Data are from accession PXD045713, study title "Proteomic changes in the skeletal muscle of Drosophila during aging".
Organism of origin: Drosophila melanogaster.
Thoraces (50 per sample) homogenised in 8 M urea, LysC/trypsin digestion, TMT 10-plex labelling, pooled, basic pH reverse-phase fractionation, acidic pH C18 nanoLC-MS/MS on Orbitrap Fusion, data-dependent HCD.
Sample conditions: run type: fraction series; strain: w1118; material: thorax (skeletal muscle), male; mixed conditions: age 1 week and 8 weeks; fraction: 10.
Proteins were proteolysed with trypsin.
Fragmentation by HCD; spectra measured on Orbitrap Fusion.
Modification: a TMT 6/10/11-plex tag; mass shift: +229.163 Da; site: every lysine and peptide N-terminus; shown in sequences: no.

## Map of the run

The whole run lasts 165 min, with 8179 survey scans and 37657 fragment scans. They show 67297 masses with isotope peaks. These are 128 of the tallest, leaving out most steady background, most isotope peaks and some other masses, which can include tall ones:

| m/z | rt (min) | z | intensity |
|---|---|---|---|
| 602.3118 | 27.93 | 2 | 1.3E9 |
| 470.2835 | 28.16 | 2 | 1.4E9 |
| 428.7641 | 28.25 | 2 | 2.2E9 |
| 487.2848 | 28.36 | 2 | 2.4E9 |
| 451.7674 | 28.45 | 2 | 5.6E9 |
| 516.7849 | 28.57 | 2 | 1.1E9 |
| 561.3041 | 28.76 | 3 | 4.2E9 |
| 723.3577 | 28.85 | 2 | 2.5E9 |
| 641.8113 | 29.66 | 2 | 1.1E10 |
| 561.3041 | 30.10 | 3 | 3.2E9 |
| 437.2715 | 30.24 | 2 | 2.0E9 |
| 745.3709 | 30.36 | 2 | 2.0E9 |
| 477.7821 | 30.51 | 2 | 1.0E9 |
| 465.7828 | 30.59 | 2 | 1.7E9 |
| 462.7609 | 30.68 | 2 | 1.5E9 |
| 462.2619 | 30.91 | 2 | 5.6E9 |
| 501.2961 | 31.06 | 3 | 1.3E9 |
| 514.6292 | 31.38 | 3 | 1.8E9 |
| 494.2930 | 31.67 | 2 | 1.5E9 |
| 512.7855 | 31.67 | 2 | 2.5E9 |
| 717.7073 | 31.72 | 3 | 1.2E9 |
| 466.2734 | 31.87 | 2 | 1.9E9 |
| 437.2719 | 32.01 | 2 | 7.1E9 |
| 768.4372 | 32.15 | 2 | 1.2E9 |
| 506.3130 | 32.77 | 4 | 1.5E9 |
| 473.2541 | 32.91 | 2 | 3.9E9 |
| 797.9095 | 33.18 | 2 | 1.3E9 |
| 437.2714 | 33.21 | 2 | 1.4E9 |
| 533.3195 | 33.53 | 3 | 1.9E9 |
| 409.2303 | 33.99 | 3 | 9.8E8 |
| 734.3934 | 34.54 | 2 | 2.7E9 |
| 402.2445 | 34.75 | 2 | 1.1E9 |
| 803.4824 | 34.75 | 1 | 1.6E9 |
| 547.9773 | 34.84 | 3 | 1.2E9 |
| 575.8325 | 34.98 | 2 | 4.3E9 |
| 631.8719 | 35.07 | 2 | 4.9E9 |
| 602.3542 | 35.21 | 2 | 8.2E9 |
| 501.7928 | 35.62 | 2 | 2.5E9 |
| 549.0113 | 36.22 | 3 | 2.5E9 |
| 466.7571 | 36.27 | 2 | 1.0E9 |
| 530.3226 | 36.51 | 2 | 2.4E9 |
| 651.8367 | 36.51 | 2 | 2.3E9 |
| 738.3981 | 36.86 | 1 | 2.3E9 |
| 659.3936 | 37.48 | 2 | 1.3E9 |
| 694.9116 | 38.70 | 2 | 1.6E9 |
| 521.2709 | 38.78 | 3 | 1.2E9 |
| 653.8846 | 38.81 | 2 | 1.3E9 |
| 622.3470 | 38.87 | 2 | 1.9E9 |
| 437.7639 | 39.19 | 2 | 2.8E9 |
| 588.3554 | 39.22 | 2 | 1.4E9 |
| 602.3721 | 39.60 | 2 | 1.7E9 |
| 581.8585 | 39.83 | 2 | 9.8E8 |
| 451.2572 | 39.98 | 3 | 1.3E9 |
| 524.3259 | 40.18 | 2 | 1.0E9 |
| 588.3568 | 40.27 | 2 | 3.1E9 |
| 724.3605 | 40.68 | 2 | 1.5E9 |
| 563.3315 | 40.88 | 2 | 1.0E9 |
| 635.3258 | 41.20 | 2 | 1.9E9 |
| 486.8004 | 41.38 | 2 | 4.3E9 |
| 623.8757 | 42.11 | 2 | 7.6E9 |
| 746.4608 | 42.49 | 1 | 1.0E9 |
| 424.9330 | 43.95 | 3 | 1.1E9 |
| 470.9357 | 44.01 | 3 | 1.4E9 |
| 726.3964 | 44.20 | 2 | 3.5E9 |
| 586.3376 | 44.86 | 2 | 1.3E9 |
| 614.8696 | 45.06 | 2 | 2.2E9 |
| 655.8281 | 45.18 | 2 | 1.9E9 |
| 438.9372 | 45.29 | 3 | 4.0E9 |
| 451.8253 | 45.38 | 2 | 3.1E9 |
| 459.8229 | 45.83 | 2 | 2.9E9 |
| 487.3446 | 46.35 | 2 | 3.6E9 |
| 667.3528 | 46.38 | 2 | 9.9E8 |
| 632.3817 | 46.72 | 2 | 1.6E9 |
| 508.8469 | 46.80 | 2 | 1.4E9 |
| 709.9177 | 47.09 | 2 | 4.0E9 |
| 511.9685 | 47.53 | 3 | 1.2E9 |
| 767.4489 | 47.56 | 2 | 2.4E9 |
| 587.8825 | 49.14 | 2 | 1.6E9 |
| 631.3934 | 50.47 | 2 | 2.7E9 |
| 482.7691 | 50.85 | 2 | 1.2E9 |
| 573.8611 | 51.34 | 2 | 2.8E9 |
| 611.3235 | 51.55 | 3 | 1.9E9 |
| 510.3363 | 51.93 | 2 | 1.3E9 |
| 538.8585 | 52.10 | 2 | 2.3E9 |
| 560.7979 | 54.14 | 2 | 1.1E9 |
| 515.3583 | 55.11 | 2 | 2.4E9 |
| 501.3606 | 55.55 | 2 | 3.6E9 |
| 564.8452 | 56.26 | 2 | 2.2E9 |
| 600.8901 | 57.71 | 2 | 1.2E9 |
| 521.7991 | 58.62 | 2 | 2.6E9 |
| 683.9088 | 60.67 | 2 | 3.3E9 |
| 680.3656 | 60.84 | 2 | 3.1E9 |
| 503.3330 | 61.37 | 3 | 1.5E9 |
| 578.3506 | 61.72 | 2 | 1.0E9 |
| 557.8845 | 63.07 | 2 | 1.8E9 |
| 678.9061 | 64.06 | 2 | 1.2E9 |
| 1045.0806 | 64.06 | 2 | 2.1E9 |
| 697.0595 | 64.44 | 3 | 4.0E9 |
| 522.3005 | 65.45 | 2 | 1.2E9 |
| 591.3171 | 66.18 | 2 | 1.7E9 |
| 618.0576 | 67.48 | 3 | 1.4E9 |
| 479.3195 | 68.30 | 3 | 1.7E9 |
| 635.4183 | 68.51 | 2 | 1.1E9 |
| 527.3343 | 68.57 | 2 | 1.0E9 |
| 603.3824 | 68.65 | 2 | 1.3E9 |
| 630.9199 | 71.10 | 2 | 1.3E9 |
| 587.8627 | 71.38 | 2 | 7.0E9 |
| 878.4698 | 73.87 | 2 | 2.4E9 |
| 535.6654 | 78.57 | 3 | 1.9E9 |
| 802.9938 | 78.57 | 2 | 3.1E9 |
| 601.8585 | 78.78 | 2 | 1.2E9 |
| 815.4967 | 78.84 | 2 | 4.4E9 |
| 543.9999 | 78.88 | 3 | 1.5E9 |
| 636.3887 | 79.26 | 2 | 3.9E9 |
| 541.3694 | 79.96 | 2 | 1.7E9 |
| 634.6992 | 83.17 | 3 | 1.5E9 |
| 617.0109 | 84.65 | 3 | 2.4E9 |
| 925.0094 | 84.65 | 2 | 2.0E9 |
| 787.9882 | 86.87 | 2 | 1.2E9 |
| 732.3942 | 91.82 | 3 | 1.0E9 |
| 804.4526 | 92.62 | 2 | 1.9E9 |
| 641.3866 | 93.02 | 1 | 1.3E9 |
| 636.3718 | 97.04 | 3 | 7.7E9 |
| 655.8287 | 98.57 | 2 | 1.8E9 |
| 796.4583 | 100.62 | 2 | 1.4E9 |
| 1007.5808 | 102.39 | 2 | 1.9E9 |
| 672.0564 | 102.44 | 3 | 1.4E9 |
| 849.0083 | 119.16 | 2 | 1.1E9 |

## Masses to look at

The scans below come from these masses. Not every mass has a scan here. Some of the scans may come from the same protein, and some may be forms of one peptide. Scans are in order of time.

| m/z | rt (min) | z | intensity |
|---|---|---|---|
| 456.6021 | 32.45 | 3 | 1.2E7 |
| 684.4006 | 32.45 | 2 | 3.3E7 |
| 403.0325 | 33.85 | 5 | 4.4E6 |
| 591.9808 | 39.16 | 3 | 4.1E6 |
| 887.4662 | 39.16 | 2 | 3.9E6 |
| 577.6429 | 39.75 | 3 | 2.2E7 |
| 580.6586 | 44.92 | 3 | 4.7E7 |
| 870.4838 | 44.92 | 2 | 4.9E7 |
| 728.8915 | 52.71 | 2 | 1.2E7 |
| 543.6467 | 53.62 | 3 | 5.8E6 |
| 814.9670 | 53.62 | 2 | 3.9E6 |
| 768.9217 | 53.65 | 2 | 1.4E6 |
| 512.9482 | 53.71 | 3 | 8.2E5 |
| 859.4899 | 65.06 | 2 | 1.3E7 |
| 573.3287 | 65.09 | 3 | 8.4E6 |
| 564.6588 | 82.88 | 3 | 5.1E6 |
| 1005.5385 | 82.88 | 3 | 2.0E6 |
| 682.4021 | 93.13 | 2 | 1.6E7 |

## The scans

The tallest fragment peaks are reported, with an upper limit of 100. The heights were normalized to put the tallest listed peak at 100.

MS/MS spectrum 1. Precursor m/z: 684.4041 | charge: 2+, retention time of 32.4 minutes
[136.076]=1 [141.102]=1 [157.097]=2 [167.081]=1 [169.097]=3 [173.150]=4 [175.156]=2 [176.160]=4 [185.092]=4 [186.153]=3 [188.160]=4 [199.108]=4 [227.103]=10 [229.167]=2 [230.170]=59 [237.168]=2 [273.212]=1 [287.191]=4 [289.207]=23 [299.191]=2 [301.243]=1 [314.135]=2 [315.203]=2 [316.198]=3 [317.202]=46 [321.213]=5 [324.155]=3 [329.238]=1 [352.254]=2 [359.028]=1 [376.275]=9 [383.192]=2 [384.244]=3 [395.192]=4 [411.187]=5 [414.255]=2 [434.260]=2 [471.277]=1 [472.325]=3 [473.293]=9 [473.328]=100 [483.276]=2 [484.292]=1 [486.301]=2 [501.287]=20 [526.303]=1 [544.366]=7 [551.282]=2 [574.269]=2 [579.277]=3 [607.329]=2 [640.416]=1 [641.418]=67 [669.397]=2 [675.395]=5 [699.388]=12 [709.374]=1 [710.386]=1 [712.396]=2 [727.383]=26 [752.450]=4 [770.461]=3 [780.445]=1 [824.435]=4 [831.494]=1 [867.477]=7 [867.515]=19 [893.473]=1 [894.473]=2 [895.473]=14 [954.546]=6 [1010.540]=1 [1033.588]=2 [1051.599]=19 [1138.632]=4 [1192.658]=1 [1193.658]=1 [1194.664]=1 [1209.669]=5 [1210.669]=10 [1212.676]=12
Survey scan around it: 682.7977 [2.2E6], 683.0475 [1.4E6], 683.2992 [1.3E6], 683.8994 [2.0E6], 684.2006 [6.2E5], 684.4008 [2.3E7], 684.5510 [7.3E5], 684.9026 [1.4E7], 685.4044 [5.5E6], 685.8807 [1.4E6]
Plausible peptides:
* SPSPEPAPK (prob. 90%)
Source protein: Myomesin and myosin binding protein (MnM, Q9VZT8)
Peak labels: 376.275 = y1; 473.328 = y2; 544.366 = y3; 641.418 = y4; 321.213 = y4^2; 770.461 = y5; 867.515 = y6; 434.260 = y6^2; 954.546 = y7; 1051.599 = y8; 526.303 = y8^2; 317.202 = b1; 414.255 = b2; 501.287 = b3; 727.383 = b5; 824.435 = b6; 895.473 = b7; 752.450 = y5-H2O; 1033.588 = y8-H2O; 483.276 = b3-H2O; 709.374 = b5-H2O; 289.207 = a1; 473.293 = a3; 699.388 = a5; 867.477 = a7; 675.395 = prec-H2O^2; 141.102 = internal PA-CO; 157.097 = internal PS-CO; 167.081 = internal PS-H2O; 169.097 = internal PA; 185.092 = internal PS; 199.108 = internal PE-CO; 227.103 = internal PE; 314.135 = internal SPE; 324.155 = internal PEP; 395.192 = internal PEPA; 411.187 = internal PSPE; 579.277 = internal PSPEPA; 230.170 = whole tag

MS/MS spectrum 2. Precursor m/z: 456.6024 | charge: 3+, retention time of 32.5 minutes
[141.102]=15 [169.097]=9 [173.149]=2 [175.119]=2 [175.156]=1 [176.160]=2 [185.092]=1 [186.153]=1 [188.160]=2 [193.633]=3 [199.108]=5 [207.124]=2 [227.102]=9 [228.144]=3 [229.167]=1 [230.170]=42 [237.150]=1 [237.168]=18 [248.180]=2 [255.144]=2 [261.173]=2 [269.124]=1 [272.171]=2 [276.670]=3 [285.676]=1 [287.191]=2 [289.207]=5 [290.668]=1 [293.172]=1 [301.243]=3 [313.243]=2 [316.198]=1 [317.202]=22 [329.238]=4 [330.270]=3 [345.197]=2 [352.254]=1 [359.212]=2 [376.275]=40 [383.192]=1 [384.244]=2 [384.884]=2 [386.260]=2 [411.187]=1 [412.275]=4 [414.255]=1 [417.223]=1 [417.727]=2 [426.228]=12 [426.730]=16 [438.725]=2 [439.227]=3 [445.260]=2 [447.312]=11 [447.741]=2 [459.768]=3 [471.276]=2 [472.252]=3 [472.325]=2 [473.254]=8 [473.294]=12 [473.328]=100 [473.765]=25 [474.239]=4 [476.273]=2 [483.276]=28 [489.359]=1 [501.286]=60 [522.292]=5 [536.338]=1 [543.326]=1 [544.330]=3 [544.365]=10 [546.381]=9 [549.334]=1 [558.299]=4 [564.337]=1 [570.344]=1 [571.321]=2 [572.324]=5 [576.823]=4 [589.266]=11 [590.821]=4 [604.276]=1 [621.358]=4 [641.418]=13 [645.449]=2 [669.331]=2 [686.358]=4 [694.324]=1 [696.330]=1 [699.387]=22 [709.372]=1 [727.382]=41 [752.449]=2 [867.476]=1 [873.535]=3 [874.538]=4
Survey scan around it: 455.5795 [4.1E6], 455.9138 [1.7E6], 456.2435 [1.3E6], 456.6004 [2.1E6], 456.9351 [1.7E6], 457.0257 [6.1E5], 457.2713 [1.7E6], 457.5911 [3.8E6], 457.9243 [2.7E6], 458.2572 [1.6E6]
Same neutral mass as scan 1, in a different charge state and at about the same time. The peaks in common include that scan's b1, b2, b3, b5, y1, y2, y3 and y4.
Plausible peptides:
* SPSPEPAPK (prob. 99%)
Source protein: Myomesin and myosin binding protein (MnM, Q9VZT8)
Peak labels: 376.275 = y1; 473.328 = y2; 237.168 = y2^2; 544.365 = y3; 641.418 = y4; 317.202 = b1; 414.255 = b2; 501.286 = b3; 727.382 = b5; 752.449 = y5-H2O; 483.276 = b3-H2O; 709.372 = b5-H2O; 289.207 = a1; 386.260 = a2; 473.294 = a3; 699.387 = a5; 141.102 = internal PA-CO; 169.097 = internal PA; 185.092 = internal PS; 199.108 = internal PE-CO; 227.102 = internal PE; 411.187 = internal PSPE; 230.170 = whole tag

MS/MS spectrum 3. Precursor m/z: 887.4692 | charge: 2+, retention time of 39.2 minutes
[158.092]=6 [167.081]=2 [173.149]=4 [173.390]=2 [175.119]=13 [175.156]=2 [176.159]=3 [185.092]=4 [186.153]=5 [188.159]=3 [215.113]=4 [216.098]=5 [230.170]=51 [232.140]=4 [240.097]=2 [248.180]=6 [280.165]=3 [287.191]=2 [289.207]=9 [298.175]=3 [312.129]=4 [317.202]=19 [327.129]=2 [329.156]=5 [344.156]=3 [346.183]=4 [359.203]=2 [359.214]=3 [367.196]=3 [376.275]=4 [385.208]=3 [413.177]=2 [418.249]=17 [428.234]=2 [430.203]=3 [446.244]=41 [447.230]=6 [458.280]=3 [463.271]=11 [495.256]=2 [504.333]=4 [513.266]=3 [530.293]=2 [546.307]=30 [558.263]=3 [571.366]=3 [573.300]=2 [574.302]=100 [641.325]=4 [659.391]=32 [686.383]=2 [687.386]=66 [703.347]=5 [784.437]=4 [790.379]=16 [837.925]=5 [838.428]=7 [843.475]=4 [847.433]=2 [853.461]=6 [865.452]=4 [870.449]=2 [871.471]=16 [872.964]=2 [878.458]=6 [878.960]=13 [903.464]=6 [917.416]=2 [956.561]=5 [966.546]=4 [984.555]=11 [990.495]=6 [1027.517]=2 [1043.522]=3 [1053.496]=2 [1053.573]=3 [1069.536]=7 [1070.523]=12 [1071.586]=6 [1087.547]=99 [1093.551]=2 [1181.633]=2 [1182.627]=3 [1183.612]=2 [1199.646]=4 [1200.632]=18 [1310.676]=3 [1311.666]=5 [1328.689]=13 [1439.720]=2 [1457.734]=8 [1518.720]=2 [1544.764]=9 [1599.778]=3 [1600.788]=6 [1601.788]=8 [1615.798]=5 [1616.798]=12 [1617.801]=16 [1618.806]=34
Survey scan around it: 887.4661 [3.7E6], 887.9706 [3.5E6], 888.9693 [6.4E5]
Plausible peptides:
* SEQLPSISQQTNGR (prob. 99%)
Source protein: Large ribosomal subunit protein mL39 (mRpL39, Q9VUJ0)
Peak labels: 175.119 = y1; 232.140 = y2; 346.183 = y3; 447.230 = y4; 703.347 = y6; 790.379 = y7; 903.464 = y8; 990.495 = y9; 1087.547 = y10; 1200.632 = y11; 1328.689 = y12; 1457.734 = y13; 317.202 = b1; 446.244 = b2; 574.302 = b3; 687.386 = b4; 784.437 = b5; 871.471 = b6; 984.555 = b7; 1071.586 = b8; 1199.646 = b9; 158.092 = y1-NH3; 215.113 = y2-NH3; 329.156 = y3-NH3; 430.203 = y4-NH3; 558.263 = y5-NH3; 1069.536 = y10-H2O; 1070.523 = y10-NH3; 1183.612 = y11-NH3; 1311.666 = y12-NH3; 1439.720 = y13-H2O; 428.234 = b2-H2O; 853.461 = b6-H2O; 966.546 = b7-H2O; 1053.573 = b8-H2O; 1181.633 = b9-H2O; 1182.627 = b9-NH3; 1310.676 = b10-NH3; 289.207 = a1; 418.249 = a2; 546.307 = a3; 659.391 = a4; 843.475 = a6; 956.561 = a7; 878.458 = prec-H2O^2; 878.960 = prec-NH3^2; 167.081 = internal PS-H2O; 185.092 = internal PS; 216.098 = internal SQ; 280.165 = internal LPS-H2O; 298.175 = internal LPS; 344.156 = internal SQQ; 385.208 = internal PSIS; 513.266 = internal PSISQ; 641.325 = internal PSISQQ; 230.170 = whole tag

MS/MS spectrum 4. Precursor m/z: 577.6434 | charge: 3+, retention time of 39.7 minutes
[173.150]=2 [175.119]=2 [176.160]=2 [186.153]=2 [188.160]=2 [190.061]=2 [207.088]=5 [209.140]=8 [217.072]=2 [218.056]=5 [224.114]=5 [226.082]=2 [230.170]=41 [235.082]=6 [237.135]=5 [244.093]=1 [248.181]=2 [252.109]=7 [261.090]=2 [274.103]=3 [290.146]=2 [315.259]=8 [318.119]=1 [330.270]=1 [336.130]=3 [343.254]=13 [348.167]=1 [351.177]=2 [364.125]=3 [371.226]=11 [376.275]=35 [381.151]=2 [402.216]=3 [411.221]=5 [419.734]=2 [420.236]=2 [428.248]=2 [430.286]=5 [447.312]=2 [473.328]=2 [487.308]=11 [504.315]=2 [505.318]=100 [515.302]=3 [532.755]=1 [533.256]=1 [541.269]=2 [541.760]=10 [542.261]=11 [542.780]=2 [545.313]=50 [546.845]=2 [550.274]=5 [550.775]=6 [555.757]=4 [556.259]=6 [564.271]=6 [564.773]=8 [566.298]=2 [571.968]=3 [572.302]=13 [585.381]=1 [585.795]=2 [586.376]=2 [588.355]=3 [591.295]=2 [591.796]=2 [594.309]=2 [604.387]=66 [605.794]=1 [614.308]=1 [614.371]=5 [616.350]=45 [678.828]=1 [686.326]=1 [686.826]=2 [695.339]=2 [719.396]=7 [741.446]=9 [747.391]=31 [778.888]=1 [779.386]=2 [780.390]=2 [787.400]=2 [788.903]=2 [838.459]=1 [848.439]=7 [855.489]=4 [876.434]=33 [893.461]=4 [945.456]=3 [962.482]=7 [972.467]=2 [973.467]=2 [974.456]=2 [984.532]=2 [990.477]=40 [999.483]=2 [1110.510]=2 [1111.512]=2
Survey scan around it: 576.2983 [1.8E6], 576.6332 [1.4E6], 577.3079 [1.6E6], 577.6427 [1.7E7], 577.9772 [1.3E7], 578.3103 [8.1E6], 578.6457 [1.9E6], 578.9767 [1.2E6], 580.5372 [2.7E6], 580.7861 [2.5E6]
Plausible peptides:
* ISDAMENHVEK (prob. 99%)
Source protein: Protein phosphatase 1 regulatory subunit 12B (Mbs, M9NEB2)
Peak labels: 376.275 = y1; 505.318 = y2; 604.387 = y3; 741.446 = y4; 371.226 = y4^2; 855.489 = y5; 428.248 = y5^2; 984.532 = y6; 343.254 = b1; 430.286 = b2; 545.313 = b3; 616.350 = b4; 747.391 = b5; 876.434 = b6; 990.477 = b7; 564.271 = b8^2; 487.308 = y2-H2O; 586.376 = y3-H2O; 838.459 = y5-NH3; 419.734 = y5-NH3^2; 686.326 = y10-NH3^2; 972.467 = b7-H2O; 1110.510 = b8-NH3; 555.757 = b8-NH3^2; 315.259 = a1; 588.355 = a4; 719.396 = a5; 848.439 = a6; 962.482 = a7; 571.968 = prec-NH3^3; 209.140 = internal HV-CO; 224.114 = internal NH-CO; 226.082 = internal EN-H2O; 237.135 = internal HV; 244.093 = internal EN; 252.109 = internal NH; 261.090 = internal ME; 274.103 = internal SDA; 351.177 = internal NHV; 381.151 = internal ENH; 230.170 = whole tag; 556.259 = b8-NH3^2 iso1; 564.773 = b8^2 iso1; 686.826 = y10-NH3^2 iso1; 973.467 = b7-H2O iso1; 1111.512 = b8-NH3 iso1

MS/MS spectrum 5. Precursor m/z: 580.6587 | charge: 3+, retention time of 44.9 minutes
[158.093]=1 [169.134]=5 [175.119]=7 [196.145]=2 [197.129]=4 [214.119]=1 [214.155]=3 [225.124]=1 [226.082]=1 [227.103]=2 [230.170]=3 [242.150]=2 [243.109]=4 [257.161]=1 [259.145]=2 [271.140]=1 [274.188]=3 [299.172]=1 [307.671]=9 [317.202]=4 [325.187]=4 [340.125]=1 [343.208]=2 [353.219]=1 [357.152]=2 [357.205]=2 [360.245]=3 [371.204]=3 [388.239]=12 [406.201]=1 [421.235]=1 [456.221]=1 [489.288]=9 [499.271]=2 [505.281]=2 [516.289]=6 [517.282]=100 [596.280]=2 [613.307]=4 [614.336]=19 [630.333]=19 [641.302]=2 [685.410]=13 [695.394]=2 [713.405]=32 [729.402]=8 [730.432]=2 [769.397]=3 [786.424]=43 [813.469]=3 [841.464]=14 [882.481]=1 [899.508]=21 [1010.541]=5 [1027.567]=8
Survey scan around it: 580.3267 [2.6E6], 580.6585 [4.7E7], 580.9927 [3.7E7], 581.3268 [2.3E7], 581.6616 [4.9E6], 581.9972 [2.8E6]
Plausible peptides:
* SAEPVQLGVNQNVR (prob. 99%)
Source protein: Myomesin and myosin binding protein (MnM, Q9VZT8)
Peak labels: 175.119 = y1; 274.188 = y2; 516.289 = y4; 630.333 = y5; 729.402 = y6; 786.424 = y7; 899.508 = y8; 1027.567 = y9; 317.202 = b1; 388.239 = b2; 517.282 = b3; 614.336 = b4; 713.405 = b5; 841.464 = b6; 158.093 = y1-NH3; 257.161 = y2-NH3; 371.204 = y3-NH3; 613.307 = y5-NH3; 769.397 = y7-NH3; 882.481 = y8-NH3; 1010.541 = y9-NH3; 499.271 = b3-H2O; 695.394 = b5-H2O; 360.245 = a2; 489.288 = a3; 685.410 = a5; 813.469 = a6; 169.134 = internal PV-CO; 197.129 = internal PV; 214.119 = internal VN; 214.155 = internal QL-CO; 227.103 = internal EP; 242.150 = internal QL; 243.109 = internal NQ; 271.140 = internal GVN; 299.172 = internal QLG; 325.187 = internal PVQ; 357.152 = internal NQN; 456.221 = internal VNQN; 230.170 = whole tag

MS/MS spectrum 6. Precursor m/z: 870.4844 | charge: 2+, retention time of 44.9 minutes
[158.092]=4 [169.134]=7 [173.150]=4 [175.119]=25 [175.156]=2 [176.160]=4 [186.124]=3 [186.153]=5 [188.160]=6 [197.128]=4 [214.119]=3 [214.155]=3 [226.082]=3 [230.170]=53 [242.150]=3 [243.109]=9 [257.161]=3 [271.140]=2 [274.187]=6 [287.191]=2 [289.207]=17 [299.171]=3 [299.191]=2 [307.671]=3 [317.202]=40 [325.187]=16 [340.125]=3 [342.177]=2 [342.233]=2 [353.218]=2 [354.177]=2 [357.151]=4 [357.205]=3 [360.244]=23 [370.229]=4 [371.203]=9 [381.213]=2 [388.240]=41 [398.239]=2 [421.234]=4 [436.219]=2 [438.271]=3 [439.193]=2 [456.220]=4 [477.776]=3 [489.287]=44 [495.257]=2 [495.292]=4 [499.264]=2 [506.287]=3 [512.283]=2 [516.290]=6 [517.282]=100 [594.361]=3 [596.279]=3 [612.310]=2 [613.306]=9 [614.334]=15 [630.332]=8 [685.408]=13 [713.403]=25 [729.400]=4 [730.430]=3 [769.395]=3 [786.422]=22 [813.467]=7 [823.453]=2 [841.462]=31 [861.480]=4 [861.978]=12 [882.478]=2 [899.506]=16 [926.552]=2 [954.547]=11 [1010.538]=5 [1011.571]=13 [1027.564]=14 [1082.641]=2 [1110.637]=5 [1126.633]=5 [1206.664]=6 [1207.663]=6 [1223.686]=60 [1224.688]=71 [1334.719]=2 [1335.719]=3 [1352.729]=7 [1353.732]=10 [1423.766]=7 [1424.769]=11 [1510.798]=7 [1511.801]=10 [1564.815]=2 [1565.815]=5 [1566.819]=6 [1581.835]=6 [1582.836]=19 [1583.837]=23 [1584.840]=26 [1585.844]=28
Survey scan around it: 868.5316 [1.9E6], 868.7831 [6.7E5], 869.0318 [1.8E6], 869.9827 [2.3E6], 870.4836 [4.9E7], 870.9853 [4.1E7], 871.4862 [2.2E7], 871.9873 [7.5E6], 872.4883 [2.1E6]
The same neutral mass as scan 5, at another charge and at about the same time. Recurring here: scan 5's y1, y2, y4, y5, y6, y7, y8 and y9.
Plausible peptides:
* SAEPVQLGVNQNVR (prob. 99%)
Source protein: Myomesin and myosin binding protein (MnM, Q9VZT8)
Peak labels: 175.119 = y1; 274.187 = y2; 516.290 = y4; 630.332 = y5; 729.400 = y6; 786.422 = y7; 899.506 = y8; 1027.564 = y9; 1126.633 = y10; 1223.686 = y11; 1423.766 = y13; 317.202 = b1; 388.240 = b2; 517.282 = b3; 614.334 = b4; 713.403 = b5; 841.462 = b6; 954.547 = b7; 1011.571 = b8; 1110.637 = b9; 1224.688 = b10; 1352.729 = b11; 158.092 = y1-NH3; 257.161 = y2-NH3; 371.203 = y3-NH3; 613.306 = y5-NH3; 769.395 = y7-NH3; 882.478 = y8-NH3; 1010.538 = y9-NH3; 370.229 = b2-H2O; 823.453 = b6-H2O; 1206.664 = b10-H2O; 1207.663 = b10-NH3; 1334.719 = b11-H2O; 1335.719 = b11-NH3; 289.207 = a1; 360.244 = a2; 489.287 = a3; 685.408 = a5; 813.467 = a6; 926.552 = a7; 1082.641 = a9; 861.480 = prec-H2O^2; 861.978 = prec-NH3^2; 169.134 = internal PV-CO; 186.124 = internal VN-CO; 197.128 = internal PV; 214.119 = internal VN; 214.155 = internal QL-CO; 242.150 = internal QL; 243.109 = internal NQ; 271.140 = internal GVN; 299.171 = internal QLG; 325.187 = internal PVQ; 342.177 = internal VNQ; 357.151 = internal NQN; 398.239 = internal VQLG; 438.271 = internal PVQL; 456.220 = internal VNQN; 495.292 = internal PVQLG; 594.361 = internal PVQLGV; 230.170 = whole tag; 1353.732 = b11 iso1; 1424.769 = y13 iso1

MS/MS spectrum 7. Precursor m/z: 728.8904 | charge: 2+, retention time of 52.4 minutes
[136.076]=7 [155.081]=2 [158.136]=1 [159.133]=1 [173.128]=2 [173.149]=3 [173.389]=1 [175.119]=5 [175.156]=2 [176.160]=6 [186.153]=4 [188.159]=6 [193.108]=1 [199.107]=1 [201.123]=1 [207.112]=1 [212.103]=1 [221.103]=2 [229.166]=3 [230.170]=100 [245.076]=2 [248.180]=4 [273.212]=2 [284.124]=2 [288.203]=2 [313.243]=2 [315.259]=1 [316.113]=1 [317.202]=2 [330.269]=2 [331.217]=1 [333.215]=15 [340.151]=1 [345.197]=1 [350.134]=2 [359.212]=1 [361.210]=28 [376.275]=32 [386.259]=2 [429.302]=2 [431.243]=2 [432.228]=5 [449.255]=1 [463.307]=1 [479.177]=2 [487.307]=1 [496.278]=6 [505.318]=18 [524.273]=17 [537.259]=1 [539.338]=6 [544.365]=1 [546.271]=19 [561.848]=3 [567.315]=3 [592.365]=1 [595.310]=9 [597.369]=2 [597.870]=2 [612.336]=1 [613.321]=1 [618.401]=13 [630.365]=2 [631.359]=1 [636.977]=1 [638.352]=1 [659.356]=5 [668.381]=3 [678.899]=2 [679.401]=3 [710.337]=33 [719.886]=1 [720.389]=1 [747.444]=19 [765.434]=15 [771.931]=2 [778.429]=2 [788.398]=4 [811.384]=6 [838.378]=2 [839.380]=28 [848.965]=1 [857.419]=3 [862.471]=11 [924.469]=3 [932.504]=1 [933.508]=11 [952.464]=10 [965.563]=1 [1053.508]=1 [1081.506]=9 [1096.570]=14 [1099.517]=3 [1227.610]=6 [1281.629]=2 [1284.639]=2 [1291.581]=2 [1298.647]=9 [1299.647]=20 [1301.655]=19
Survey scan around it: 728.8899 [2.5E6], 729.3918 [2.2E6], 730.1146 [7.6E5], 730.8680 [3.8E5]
Plausible peptides:
* MYADEIEK (prob. 99%)
Source protein: Very long-chain-fatty-acid--CoA ligase bubblegum (bgm, Q9V3S9)
Peak labels: 376.275 = y1; 505.318 = y2; 618.401 = y3; 747.444 = y4; 862.471 = y5; 933.508 = y6; 1096.570 = y7; 361.210 = b1; 524.273 = b2; 595.310 = b3; 710.337 = b4; 839.380 = b5; 952.464 = b6; 1081.506 = b7; 487.307 = y2-H2O; 333.215 = a1; 496.278 = a2; 567.315 = a3; 811.384 = a5; 924.469 = a6; 1053.508 = a7; 719.886 = prec-H2O^2; 245.076 = internal DE; 316.113 = internal ADE; 350.134 = internal YAD; 479.177 = internal YADE; 136.076 = Imm-Y; 230.170 = whole tag; 720.389 = prec-H2O^2 iso1

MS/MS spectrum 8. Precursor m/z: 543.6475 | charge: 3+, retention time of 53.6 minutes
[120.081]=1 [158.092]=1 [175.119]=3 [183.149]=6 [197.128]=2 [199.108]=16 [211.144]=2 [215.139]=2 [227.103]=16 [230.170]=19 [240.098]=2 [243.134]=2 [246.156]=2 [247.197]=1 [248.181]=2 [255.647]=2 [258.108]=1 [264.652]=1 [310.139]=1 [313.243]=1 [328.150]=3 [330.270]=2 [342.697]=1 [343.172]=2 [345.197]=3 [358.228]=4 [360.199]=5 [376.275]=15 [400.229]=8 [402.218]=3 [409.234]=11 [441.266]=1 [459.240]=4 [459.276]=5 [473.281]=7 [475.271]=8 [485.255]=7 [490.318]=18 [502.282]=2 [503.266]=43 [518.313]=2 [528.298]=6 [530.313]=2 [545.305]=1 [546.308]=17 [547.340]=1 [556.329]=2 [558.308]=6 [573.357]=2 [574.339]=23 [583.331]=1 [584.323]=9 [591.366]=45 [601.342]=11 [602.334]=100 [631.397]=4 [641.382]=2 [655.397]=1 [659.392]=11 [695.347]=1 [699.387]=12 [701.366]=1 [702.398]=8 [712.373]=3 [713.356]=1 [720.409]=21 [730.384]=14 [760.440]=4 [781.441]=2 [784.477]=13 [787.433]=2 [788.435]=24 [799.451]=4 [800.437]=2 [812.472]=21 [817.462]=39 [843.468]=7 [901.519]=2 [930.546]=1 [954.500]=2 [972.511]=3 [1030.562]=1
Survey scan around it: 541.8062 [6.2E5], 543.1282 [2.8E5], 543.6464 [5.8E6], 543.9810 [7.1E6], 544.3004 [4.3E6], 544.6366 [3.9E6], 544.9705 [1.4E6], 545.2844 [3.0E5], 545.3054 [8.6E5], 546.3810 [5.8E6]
Plausible peptides:
* DGTVPLPETNK (prob. 99%)
Source protein: RE57120p (Dmel\CG10465, Q7JZ62)
Peak labels: 376.275 = y1; 490.318 = y2; 591.366 = y3; 720.409 = y4; 817.462 = y5; 409.234 = y5^2; 930.546 = y6; 345.197 = b1; 402.218 = b2; 503.266 = b3; 602.334 = b4; 699.387 = b5; 812.472 = b6; 573.357 = y3-H2O; 574.339 = y3-NH3; 702.398 = y4-H2O; 799.451 = y5-H2O; 800.437 = y5-NH3; 400.229 = y5-H2O^2; 485.255 = b3-H2O; 584.323 = b4-H2O; 475.271 = a3; 784.477 = a6; 183.149 = internal PL-CO; 197.128 = internal VP; 199.108 = internal PE-CO; 211.144 = internal PL; 227.103 = internal PE; 310.139 = internal PET-H2O; 328.150 = internal PET; 230.170 = whole tag

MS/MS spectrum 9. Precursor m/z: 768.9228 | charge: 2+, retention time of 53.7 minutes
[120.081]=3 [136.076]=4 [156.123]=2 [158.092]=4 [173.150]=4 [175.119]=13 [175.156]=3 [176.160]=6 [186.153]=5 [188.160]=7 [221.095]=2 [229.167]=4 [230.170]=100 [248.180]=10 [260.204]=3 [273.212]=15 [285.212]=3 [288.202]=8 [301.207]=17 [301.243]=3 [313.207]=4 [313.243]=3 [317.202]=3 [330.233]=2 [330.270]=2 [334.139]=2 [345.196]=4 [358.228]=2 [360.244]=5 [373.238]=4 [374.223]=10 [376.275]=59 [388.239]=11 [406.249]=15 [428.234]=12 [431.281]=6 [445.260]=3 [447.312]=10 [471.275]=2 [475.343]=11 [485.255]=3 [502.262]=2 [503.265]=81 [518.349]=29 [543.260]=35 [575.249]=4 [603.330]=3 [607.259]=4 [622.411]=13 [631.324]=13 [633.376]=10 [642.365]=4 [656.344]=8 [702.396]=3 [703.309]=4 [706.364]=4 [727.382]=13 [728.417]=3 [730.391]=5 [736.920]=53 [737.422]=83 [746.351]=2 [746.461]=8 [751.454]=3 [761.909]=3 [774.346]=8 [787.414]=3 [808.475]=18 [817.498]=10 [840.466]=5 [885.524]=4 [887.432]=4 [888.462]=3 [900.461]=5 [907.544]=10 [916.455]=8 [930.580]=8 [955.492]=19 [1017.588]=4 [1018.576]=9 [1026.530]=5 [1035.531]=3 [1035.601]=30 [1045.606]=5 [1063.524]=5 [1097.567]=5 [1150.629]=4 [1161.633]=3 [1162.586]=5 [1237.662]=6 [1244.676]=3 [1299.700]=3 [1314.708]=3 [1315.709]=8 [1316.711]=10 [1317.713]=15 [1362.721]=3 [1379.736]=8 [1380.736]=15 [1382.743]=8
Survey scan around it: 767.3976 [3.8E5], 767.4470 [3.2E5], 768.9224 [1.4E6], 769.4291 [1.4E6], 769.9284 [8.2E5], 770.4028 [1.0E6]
Plausible peptides:
* M[Oxidation]DDIALDAAK (prob. 90%)
Source protein: ribose-5-phosphate isomerase (CG30410, A9UNB7)
Peak labels: 376.275 = y1; 447.312 = y2; 518.349 = y3; 633.376 = y4; 746.461 = y5; 817.498 = y6; 930.580 = y7; 1045.606 = y8; 607.259 = b3; 428.234 = b2-CH4SO; 543.260 = b3-CH4SO; 656.344 = b4-CH4SO; 727.382 = b5-CH4SO; 840.466 = b6-CH4SO; 955.492 = b7-CH4SO; 1026.530 = b8-CH4SO; 1097.567 = b9-CH4SO; 736.920 = prec-CH4SO^2; 230.170 = whole tag; 737.422 = prec-CH4SO^2 iso1

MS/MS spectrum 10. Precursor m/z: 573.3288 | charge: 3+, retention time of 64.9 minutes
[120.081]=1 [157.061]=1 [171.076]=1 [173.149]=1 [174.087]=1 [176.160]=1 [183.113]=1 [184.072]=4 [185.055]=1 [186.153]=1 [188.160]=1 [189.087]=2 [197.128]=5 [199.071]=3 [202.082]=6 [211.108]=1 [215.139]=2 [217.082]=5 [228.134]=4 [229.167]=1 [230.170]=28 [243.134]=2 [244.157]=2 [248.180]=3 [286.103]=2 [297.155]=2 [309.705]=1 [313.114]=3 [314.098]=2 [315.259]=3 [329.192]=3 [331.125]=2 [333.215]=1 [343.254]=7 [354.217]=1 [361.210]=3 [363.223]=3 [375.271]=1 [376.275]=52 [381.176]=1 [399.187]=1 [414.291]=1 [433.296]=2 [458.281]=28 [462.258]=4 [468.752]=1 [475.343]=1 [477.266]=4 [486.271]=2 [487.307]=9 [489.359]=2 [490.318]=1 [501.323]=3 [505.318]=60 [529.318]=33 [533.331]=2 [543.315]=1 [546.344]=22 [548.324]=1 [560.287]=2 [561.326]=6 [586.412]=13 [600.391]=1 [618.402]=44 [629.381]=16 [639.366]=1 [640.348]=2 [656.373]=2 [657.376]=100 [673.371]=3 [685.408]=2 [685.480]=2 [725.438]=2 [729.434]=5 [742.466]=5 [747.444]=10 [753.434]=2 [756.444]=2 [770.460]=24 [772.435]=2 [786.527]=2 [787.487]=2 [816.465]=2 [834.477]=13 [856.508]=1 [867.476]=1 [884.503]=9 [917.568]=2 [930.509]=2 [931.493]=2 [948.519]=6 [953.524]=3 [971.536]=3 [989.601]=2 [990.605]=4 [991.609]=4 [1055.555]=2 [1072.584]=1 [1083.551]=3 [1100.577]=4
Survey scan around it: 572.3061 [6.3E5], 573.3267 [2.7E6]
Plausible peptides:
* IDAQINSELEK (prob. 99%)
Source protein: Protein MEMO1 (dMEMO, Q9VG04)
Peak labels: 376.275 = y1; 505.318 = y2; 618.402 = y3; 309.705 = y3^2; 747.444 = y4; 834.477 = y5; 948.519 = y6; 343.254 = b1; 458.281 = b2; 529.318 = b3; 657.376 = b4; 770.460 = b5; 884.503 = b6; 971.536 = b7; 1100.577 = b8; 487.307 = y2-H2O; 244.157 = y2-H2O^2; 600.391 = y3-H2O; 729.434 = y4-H2O; 816.465 = y5-H2O; 930.509 = y6-H2O; 931.493 = y6-NH3; 639.366 = b4-H2O; 640.348 = b4-NH3; 753.434 = b5-NH3; 867.476 = b6-NH3; 953.524 = b7-H2O; 1083.551 = b8-NH3; 315.259 = a1; 501.323 = a3; 629.381 = a4; 742.466 = a5; 856.508 = a6; 1072.584 = a8; 174.087 = internal NS-CO; 184.072 = internal NS-H2O; 189.087 = internal SE-CO; 199.071 = internal SE-H2O; 202.082 = internal NS; 215.139 = internal EL-CO; 217.082 = internal SE; 228.134 = internal IN; 243.134 = internal EL; 313.114 = internal NSE-H2O; 331.125 = internal NSE; 230.170 = whole tag

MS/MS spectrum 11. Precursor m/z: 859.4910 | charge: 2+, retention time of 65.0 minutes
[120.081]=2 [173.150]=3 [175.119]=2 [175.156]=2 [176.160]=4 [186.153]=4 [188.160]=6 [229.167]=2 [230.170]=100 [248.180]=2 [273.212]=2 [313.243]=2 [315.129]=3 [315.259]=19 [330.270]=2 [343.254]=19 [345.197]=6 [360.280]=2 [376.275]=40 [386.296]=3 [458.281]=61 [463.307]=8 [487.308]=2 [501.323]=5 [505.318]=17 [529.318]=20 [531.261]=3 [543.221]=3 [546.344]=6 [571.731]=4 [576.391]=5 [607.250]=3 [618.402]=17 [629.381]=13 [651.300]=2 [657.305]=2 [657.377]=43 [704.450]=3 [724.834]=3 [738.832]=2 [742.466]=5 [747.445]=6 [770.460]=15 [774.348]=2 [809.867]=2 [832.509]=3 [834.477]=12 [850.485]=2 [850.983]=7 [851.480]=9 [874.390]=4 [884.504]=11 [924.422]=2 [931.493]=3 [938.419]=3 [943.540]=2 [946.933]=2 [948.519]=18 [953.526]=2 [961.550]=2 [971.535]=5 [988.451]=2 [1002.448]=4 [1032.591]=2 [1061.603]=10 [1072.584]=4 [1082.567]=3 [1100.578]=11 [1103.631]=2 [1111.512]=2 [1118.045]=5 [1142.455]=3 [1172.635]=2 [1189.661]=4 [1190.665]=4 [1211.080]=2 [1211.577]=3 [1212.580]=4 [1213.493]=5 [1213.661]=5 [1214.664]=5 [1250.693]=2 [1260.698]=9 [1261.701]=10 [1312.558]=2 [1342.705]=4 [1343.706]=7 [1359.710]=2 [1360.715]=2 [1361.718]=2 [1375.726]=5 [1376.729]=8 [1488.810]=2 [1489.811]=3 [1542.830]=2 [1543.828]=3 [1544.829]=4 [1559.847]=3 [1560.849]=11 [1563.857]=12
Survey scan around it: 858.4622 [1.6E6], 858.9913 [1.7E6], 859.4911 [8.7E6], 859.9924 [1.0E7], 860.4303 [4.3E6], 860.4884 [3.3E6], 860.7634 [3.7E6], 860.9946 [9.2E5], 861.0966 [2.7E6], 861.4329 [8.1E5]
Same neutral mass as scan 10, in a different charge state and at about the same time. Shared peaks include scan 10's b7, b8, y1, y2, y3, y4, y5 and y6.
Plausible peptides:
* IDAQINSELEK (prob. 99%)
Source protein: Protein MEMO1 (dMEMO, Q9VG04)
Peak labels: 376.275 = y1; 505.318 = y2; 618.402 = y3; 747.445 = y4; 834.477 = y5; 948.519 = y6; 1061.603 = y7; 1189.661 = y8; 1260.698 = y9; 1375.726 = y10; 343.254 = b1; 458.281 = b2; 529.318 = b3; 657.377 = b4; 770.460 = b5; 884.504 = b6; 971.535 = b7; 1100.578 = b8; 1213.661 = b9; 1342.705 = b10; 487.308 = y2-H2O; 931.493 = y6-NH3; 1172.635 = y8-NH3; 953.526 = b7-H2O; 1082.567 = b8-H2O; 315.259 = a1; 501.323 = a3; 629.381 = a4; 742.466 = a5; 943.540 = a7; 1072.584 = a8; 850.485 = prec-H2O^2; 850.983 = prec-NH3^2; 315.129 = internal DAQ; 230.170 = whole tag; 851.480 = prec-NH3^2 iso1; 1190.665 = y8 iso1; 1214.664 = b9 iso1; 1261.701 = y9 iso1; 1343.706 = b10 iso1; 1376.729 = y10 iso1

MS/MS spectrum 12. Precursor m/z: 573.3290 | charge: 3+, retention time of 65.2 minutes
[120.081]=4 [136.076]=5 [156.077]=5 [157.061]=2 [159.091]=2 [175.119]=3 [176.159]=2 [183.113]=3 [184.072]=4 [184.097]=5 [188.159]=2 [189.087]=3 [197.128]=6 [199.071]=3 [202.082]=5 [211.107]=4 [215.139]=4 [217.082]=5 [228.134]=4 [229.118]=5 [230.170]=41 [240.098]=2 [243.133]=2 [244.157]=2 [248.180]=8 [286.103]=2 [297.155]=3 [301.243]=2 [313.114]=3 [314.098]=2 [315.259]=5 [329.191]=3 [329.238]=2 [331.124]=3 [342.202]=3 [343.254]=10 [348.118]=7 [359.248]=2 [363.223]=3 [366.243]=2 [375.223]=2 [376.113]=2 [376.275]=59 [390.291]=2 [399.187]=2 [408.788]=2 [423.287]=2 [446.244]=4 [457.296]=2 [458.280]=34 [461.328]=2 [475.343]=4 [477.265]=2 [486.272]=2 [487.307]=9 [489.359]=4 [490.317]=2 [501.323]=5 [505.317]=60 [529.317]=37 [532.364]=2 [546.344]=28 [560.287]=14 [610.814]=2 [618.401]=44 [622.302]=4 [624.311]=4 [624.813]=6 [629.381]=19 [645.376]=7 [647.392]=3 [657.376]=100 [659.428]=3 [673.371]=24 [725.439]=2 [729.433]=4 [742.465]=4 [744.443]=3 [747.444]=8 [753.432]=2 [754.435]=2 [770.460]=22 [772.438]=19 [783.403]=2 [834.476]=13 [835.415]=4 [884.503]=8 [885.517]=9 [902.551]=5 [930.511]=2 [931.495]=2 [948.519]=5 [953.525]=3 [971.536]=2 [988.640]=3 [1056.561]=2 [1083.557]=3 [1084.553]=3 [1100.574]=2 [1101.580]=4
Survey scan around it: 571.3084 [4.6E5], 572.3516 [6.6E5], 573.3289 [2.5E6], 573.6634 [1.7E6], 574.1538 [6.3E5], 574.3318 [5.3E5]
The same precursor as scan 10 and at about the same time. Shared peaks include scan 10's b7, b8, y1, y2, y3, y4, y5 and y6.
Plausible peptides:
* IDAQINSELEK (prob. 99%)
Source protein: Protein MEMO1 (dMEMO, Q9VG04)
Peak labels: 376.275 = y1; 505.317 = y2; 618.401 = y3; 747.444 = y4; 834.476 = y5; 948.519 = y6; 343.254 = b1; 458.280 = b2; 529.317 = b3; 657.376 = b4; 770.460 = b5; 884.503 = b6; 971.536 = b7; 1100.574 = b8; 359.248 = y1-NH3; 487.307 = y2-H2O; 244.157 = y2-H2O^2; 729.433 = y4-H2O; 930.511 = y6-H2O; 931.495 = y6-NH3; 753.432 = b5-NH3; 953.525 = b7-H2O; 1083.557 = b8-NH3; 315.259 = a1; 501.323 = a3; 629.381 = a4; 742.465 = a5; 184.072 = internal NS-H2O; 189.087 = internal SE-CO; 199.071 = internal SE-H2O; 202.082 = internal NS; 215.139 = internal EL-CO; 217.082 = internal SE; 228.134 = internal IN; 243.133 = internal EL; 313.114 = internal NSE-H2O; 331.124 = internal NSE; 230.170 = whole tag; 1084.553 = b8-NH3 iso1

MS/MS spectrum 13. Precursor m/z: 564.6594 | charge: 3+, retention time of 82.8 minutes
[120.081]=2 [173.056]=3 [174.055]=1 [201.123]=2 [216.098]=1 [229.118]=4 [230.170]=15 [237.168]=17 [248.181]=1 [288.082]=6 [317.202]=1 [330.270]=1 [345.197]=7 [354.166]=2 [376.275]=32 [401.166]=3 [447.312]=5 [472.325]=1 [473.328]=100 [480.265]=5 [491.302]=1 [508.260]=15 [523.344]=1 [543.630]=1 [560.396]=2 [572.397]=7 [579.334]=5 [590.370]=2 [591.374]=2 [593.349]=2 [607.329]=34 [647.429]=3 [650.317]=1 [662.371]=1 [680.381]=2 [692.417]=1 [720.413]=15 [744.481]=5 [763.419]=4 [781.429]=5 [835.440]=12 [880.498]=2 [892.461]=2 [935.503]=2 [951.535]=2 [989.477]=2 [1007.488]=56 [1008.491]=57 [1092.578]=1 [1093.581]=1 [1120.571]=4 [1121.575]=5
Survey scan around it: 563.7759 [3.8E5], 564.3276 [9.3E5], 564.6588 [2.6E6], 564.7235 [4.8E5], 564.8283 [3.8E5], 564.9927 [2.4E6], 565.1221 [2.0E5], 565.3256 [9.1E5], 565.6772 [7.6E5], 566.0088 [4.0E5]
Plausible peptides:
* DYVIDGDLVPK (prob. 75%)
* DYVIDGDIVPK (prob. 25%)
I/L variants: identical fragment masses.
Source protein: Cytochrome P450 4e2 (Cyp4e2, Q27606) (or a close relative)
Peak labels, taking the likeliest candidate: 376.275 = y1; 473.328 = y2; 237.168 = y2^2; 572.397 = y3; 345.197 = b1; 508.260 = b2; 607.329 = b3; 720.413 = b4; 835.440 = b5; 892.461 = b6; 1007.488 = b7; 1120.571 = b8; 989.477 = b7-H2O; 317.202 = a1; 480.265 = a2; 579.334 = a3; 692.417 = a4; 1092.578 = a8; 173.056 = internal DG; 201.123 = internal ID-CO; 229.118 = internal ID; 288.082 = internal DGD; 401.166 = internal IDGD; 230.170 = whole tag; 1008.491 = b7 iso1; 1093.581 = a8 iso1; 1121.575 = b8 iso1

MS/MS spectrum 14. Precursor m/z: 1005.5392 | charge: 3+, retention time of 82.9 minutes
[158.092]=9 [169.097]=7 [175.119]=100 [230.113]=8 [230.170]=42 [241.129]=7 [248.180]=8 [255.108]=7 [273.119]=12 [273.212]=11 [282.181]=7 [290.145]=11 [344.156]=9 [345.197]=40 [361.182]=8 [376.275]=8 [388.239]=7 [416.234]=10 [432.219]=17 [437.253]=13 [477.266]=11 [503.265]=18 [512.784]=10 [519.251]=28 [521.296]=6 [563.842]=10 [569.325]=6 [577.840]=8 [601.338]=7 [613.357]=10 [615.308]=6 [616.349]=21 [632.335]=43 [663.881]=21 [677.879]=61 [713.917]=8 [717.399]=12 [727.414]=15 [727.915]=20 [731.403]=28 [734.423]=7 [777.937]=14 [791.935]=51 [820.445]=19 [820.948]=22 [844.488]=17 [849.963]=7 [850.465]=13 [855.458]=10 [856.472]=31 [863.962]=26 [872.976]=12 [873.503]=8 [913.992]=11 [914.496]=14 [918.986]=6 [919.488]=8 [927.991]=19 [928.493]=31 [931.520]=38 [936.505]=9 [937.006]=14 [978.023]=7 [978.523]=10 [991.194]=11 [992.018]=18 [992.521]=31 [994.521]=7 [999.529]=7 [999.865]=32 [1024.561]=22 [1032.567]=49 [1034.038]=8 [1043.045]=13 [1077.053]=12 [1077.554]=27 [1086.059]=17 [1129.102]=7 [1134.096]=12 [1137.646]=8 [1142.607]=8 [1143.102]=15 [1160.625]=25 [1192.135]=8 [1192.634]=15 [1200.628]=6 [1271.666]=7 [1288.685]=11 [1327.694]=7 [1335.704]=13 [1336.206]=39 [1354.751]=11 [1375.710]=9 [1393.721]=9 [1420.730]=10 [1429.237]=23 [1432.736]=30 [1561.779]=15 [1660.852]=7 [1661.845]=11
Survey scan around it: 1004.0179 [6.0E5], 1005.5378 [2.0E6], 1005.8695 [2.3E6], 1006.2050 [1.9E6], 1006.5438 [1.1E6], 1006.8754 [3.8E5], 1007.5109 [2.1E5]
Plausible peptides:
* DASLTRPAIAEVEGSQQTSLVLSAADR (prob. 99%)
Source protein: Myomesin and myosin binding protein (MnM, Q9VZT8)
Peak labels: 175.119 = y1; 290.145 = y2; 361.182 = y3; 432.219 = y4; 519.251 = y5; 632.335 = y6; 731.403 = y7; 844.488 = y8; 931.520 = y9; 1032.567 = y10; 1160.625 = y11; 1288.685 = y12; 1375.710 = y13; 1432.736 = y14; 1561.779 = y15; 1660.852 = y16; 1335.704 = y26^2; 345.197 = b1; 416.234 = b2; 503.265 = b3; 616.349 = b4; 717.399 = b5; 873.503 = b6; 437.253 = b6^2; 521.296 = b8^2; 577.840 = b9^2; 613.357 = b10^2; 1354.751 = b11; 677.879 = b11^2; 727.414 = b12^2; 791.935 = b13^2; 820.445 = b14^2; 863.962 = b15^2; 927.991 = b16^2; 992.018 = b17^2; 1086.059 = b19^2; 1142.607 = b20^2; 1192.135 = b21^2; 158.092 = y1-NH3; 273.119 = y2-NH3; 344.156 = y3-NH3; 615.308 = y6-NH3; 914.496 = y9-NH3; 1271.666 = y12-NH3; 856.472 = b6-NH3; 477.266 = b7-NH3^2; 1024.561 = b8-NH3; 512.784 = b8-NH3^2; 1137.646 = b9-NH3; 569.325 = b9-NH3^2; 918.986 = b16-H2O^2; 1034.038 = b18-NH3^2; 1077.053 = b19-H2O^2; 1077.554 = b19-NH3^2; 1134.096 = b20-NH3^2; 388.239 = a2; 999.529 = prec-H2O^3; 999.865 = prec-NH3^3; 169.097 = internal PA; 230.113 = internal QT; 282.181 = internal PAI; 230.170 = whole tag; 727.915 = b12^2 iso1; 820.948 = b14^2 iso1; 919.488 = b16-H2O^2 iso1; 928.493 = b16^2 iso1; 992.521 = b17^2 iso1; 1143.102 = b20^2 iso1; 1192.634 = b21^2 iso1; 1336.206 = y26^2 iso1; 1661.845 = y16 iso1

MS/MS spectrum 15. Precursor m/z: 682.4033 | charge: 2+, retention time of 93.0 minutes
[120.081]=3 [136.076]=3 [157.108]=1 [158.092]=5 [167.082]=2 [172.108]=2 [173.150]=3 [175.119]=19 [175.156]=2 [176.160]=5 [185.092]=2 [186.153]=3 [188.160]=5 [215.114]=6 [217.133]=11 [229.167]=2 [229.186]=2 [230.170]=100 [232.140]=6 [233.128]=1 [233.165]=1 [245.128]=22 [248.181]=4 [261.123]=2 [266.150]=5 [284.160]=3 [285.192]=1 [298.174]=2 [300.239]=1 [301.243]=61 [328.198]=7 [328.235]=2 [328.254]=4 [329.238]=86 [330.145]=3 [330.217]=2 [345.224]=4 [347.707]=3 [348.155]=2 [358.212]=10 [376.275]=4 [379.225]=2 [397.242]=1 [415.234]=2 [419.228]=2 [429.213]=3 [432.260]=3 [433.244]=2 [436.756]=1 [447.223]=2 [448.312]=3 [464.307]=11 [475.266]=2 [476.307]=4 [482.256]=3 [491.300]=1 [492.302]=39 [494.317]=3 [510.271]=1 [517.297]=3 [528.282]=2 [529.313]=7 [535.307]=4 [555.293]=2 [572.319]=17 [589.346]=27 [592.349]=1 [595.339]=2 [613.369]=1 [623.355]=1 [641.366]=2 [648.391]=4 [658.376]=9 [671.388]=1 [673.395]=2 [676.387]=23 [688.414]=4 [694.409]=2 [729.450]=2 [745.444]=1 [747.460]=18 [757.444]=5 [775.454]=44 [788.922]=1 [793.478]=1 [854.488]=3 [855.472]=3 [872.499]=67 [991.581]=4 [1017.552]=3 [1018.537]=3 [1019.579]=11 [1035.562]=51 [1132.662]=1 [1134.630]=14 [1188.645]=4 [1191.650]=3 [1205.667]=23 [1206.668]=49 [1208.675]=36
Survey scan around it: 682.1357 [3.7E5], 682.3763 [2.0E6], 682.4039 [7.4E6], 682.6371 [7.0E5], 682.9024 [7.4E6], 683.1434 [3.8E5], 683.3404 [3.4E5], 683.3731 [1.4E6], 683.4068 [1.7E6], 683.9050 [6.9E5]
Plausible peptides:
* VYPSVPFIGR (prob. 99%)
Source protein: Cytochrome P450 4e2 (Cyp4e2, Q27606) (or a close relative)
Peak labels: 175.119 = y1; 232.140 = y2; 345.224 = y3; 688.414 = y6; 436.756 = y8^2; 1035.562 = y9; 329.238 = b1; 492.302 = b2; 676.387 = b4; 775.454 = b5; 1019.579 = b7; 1132.662 = b8; 157.108 = y1-H2O; 158.092 = y1-NH3; 215.114 = y2-NH3; 328.198 = y3-NH3; 475.266 = y4-NH3; 572.319 = y5-NH3; 671.388 = y6-NH3; 379.225 = y7-H2O^2; 855.472 = y8-NH3; 1017.552 = y9-H2O; 1018.537 = y9-NH3; 658.376 = b4-H2O; 757.444 = b5-H2O; 301.243 = a1; 464.307 = a2; 648.391 = a4; 747.460 = a5; 991.581 = a7; 673.395 = prec-H2O^2; 167.082 = internal PS-H2O; 185.092 = internal PS; 217.133 = internal PF-CO; 233.128 = internal YP-CO; 245.128 = internal PF; 261.123 = internal YP; 266.150 = internal PSV-H2O; 284.160 = internal PSV; 330.145 = internal YPS-H2O; 348.155 = internal YPS; 358.212 = internal PFI; 415.234 = internal PFIG; 447.223 = internal YPSV; 528.282 = internal PSVPF; 641.366 = internal PSVPFI; 120.081 = Imm-F; 136.076 = Imm-Y; 230.170 = whole tag

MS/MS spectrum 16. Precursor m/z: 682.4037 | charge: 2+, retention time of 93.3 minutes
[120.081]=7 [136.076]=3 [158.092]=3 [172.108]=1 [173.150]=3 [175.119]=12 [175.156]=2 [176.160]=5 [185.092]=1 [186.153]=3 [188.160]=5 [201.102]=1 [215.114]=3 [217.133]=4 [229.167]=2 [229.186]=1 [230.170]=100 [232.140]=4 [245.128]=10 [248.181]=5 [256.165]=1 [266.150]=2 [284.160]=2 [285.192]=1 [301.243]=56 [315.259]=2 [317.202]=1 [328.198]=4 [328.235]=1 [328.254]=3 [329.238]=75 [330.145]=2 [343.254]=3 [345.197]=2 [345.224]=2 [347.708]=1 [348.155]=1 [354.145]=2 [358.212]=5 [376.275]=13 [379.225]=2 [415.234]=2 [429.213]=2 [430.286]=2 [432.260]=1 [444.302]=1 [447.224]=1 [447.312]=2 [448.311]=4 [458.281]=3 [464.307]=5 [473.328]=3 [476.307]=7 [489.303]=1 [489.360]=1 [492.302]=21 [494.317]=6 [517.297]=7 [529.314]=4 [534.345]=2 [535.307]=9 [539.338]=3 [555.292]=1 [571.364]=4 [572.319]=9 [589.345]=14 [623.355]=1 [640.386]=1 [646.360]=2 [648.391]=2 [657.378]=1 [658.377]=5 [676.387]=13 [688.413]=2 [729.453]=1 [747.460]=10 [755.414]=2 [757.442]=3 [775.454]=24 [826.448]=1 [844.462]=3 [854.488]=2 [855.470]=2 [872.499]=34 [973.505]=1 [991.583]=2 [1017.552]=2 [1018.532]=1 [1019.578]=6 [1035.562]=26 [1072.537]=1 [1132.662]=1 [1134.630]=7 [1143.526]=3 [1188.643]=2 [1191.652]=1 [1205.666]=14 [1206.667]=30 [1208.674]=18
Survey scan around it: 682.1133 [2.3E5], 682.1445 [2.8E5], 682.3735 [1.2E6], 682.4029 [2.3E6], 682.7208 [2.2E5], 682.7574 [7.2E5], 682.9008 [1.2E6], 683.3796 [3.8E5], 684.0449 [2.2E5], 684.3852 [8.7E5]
The same precursor as scan 15 and at about the same time. Recurring here: that scan's b5, b7, b8, y1, y2, y3, y6 and y9.
Plausible peptides:
* VYPSVPFIGR (prob. 99%)
Source protein: Cytochrome P450 4e2 (Cyp4e2, Q27606) (or a close relative)
Peak labels: 175.119 = y1; 232.140 = y2; 345.224 = y3; 688.413 = y6; 1035.562 = y9; 329.238 = b1; 492.302 = b2; 676.387 = b4; 775.454 = b5; 1019.578 = b7; 1132.662 = b8; 158.092 = y1-NH3; 215.114 = y2-NH3; 328.198 = y3-NH3; 572.319 = y5-NH3; 379.225 = y7-H2O^2; 855.470 = y8-NH3; 1017.552 = y9-H2O; 1018.532 = y9-NH3; 658.377 = b4-H2O; 757.442 = b5-H2O; 301.243 = a1; 464.307 = a2; 648.391 = a4; 747.460 = a5; 991.583 = a7; 185.092 = internal PS; 217.133 = internal PF-CO; 245.128 = internal PF; 266.150 = internal PSV-H2O; 284.160 = internal PSV; 330.145 = internal YPS-H2O; 348.155 = internal YPS; 358.212 = internal PFI; 415.234 = internal PFIG; 447.224 = internal YPSV; 120.081 = Imm-F; 136.076 = Imm-Y; 230.170 = whole tag

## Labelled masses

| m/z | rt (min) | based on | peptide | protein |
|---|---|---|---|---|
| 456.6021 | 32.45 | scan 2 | SPSPEPAPK | MnM |
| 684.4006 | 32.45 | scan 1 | SPSPEPAPK | MnM |
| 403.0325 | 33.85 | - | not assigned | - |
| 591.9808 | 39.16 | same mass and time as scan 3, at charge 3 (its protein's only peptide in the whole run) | SEQLPSISQQTNGR | mRpL39 (rests on one peptide) |
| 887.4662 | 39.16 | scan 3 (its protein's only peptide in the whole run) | SEQLPSISQQTNGR | mRpL39 (rests on one peptide) |
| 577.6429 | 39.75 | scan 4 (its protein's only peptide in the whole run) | ISDAMENHVEK | Mbs (rests on one peptide) |
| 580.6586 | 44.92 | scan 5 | SAEPVQLGVNQNVR | MnM |
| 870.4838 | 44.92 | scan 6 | SAEPVQLGVNQNVR | MnM |
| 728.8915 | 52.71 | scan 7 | MYADEIEK | bgm |
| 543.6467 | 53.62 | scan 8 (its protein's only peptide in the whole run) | DGTVPLPETNK | RE57120p (Q7JZ62) (rests on one peptide) |
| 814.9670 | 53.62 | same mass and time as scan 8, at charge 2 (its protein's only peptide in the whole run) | DGTVPLPETNK | RE57120p (Q7JZ62) (rests on one peptide) |
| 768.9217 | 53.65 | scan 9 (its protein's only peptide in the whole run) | M[Oxidation]DDIALDAAK | ribose-5-phosphate isomerase (A9UNB7) (rests on one peptide) |
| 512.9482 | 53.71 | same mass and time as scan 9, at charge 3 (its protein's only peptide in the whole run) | M[Oxidation]DDIALDAAK | ribose-5-phosphate isomerase (A9UNB7) (rests on one peptide) |
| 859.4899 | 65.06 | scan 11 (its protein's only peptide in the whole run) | IDAQINSELEK | dMEMO (rests on one peptide) |
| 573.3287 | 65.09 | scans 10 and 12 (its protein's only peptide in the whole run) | IDAQINSELEK | dMEMO (rests on one peptide) |
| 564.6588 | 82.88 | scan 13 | DYVIDGDLVPK (I or L uncertain) | Cyp4e2 (or a close relative) |
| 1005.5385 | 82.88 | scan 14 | DASLTRPAIAEVEGSQQTSLVLSAADR | MnM |
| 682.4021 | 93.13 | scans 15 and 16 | VYPSVPFIGR | Cyp4e2 (or a close relative) |

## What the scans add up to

- Scans 1, 2, 5, 6 and 14: 3 peptides of Myomesin and myosin binding protein (MnM, Q9VZT8). These scans cover residues 638-651, 705-713 and 1334-1360 of its 1443 residues.
- Scans 13, 15 and 16: 2 peptides of Cytochrome P450 4e2 (Cyp4e2, Q27606). These scans cover residues 371-380 and 385-395 of its 526 residues. Each could also come from a close relative.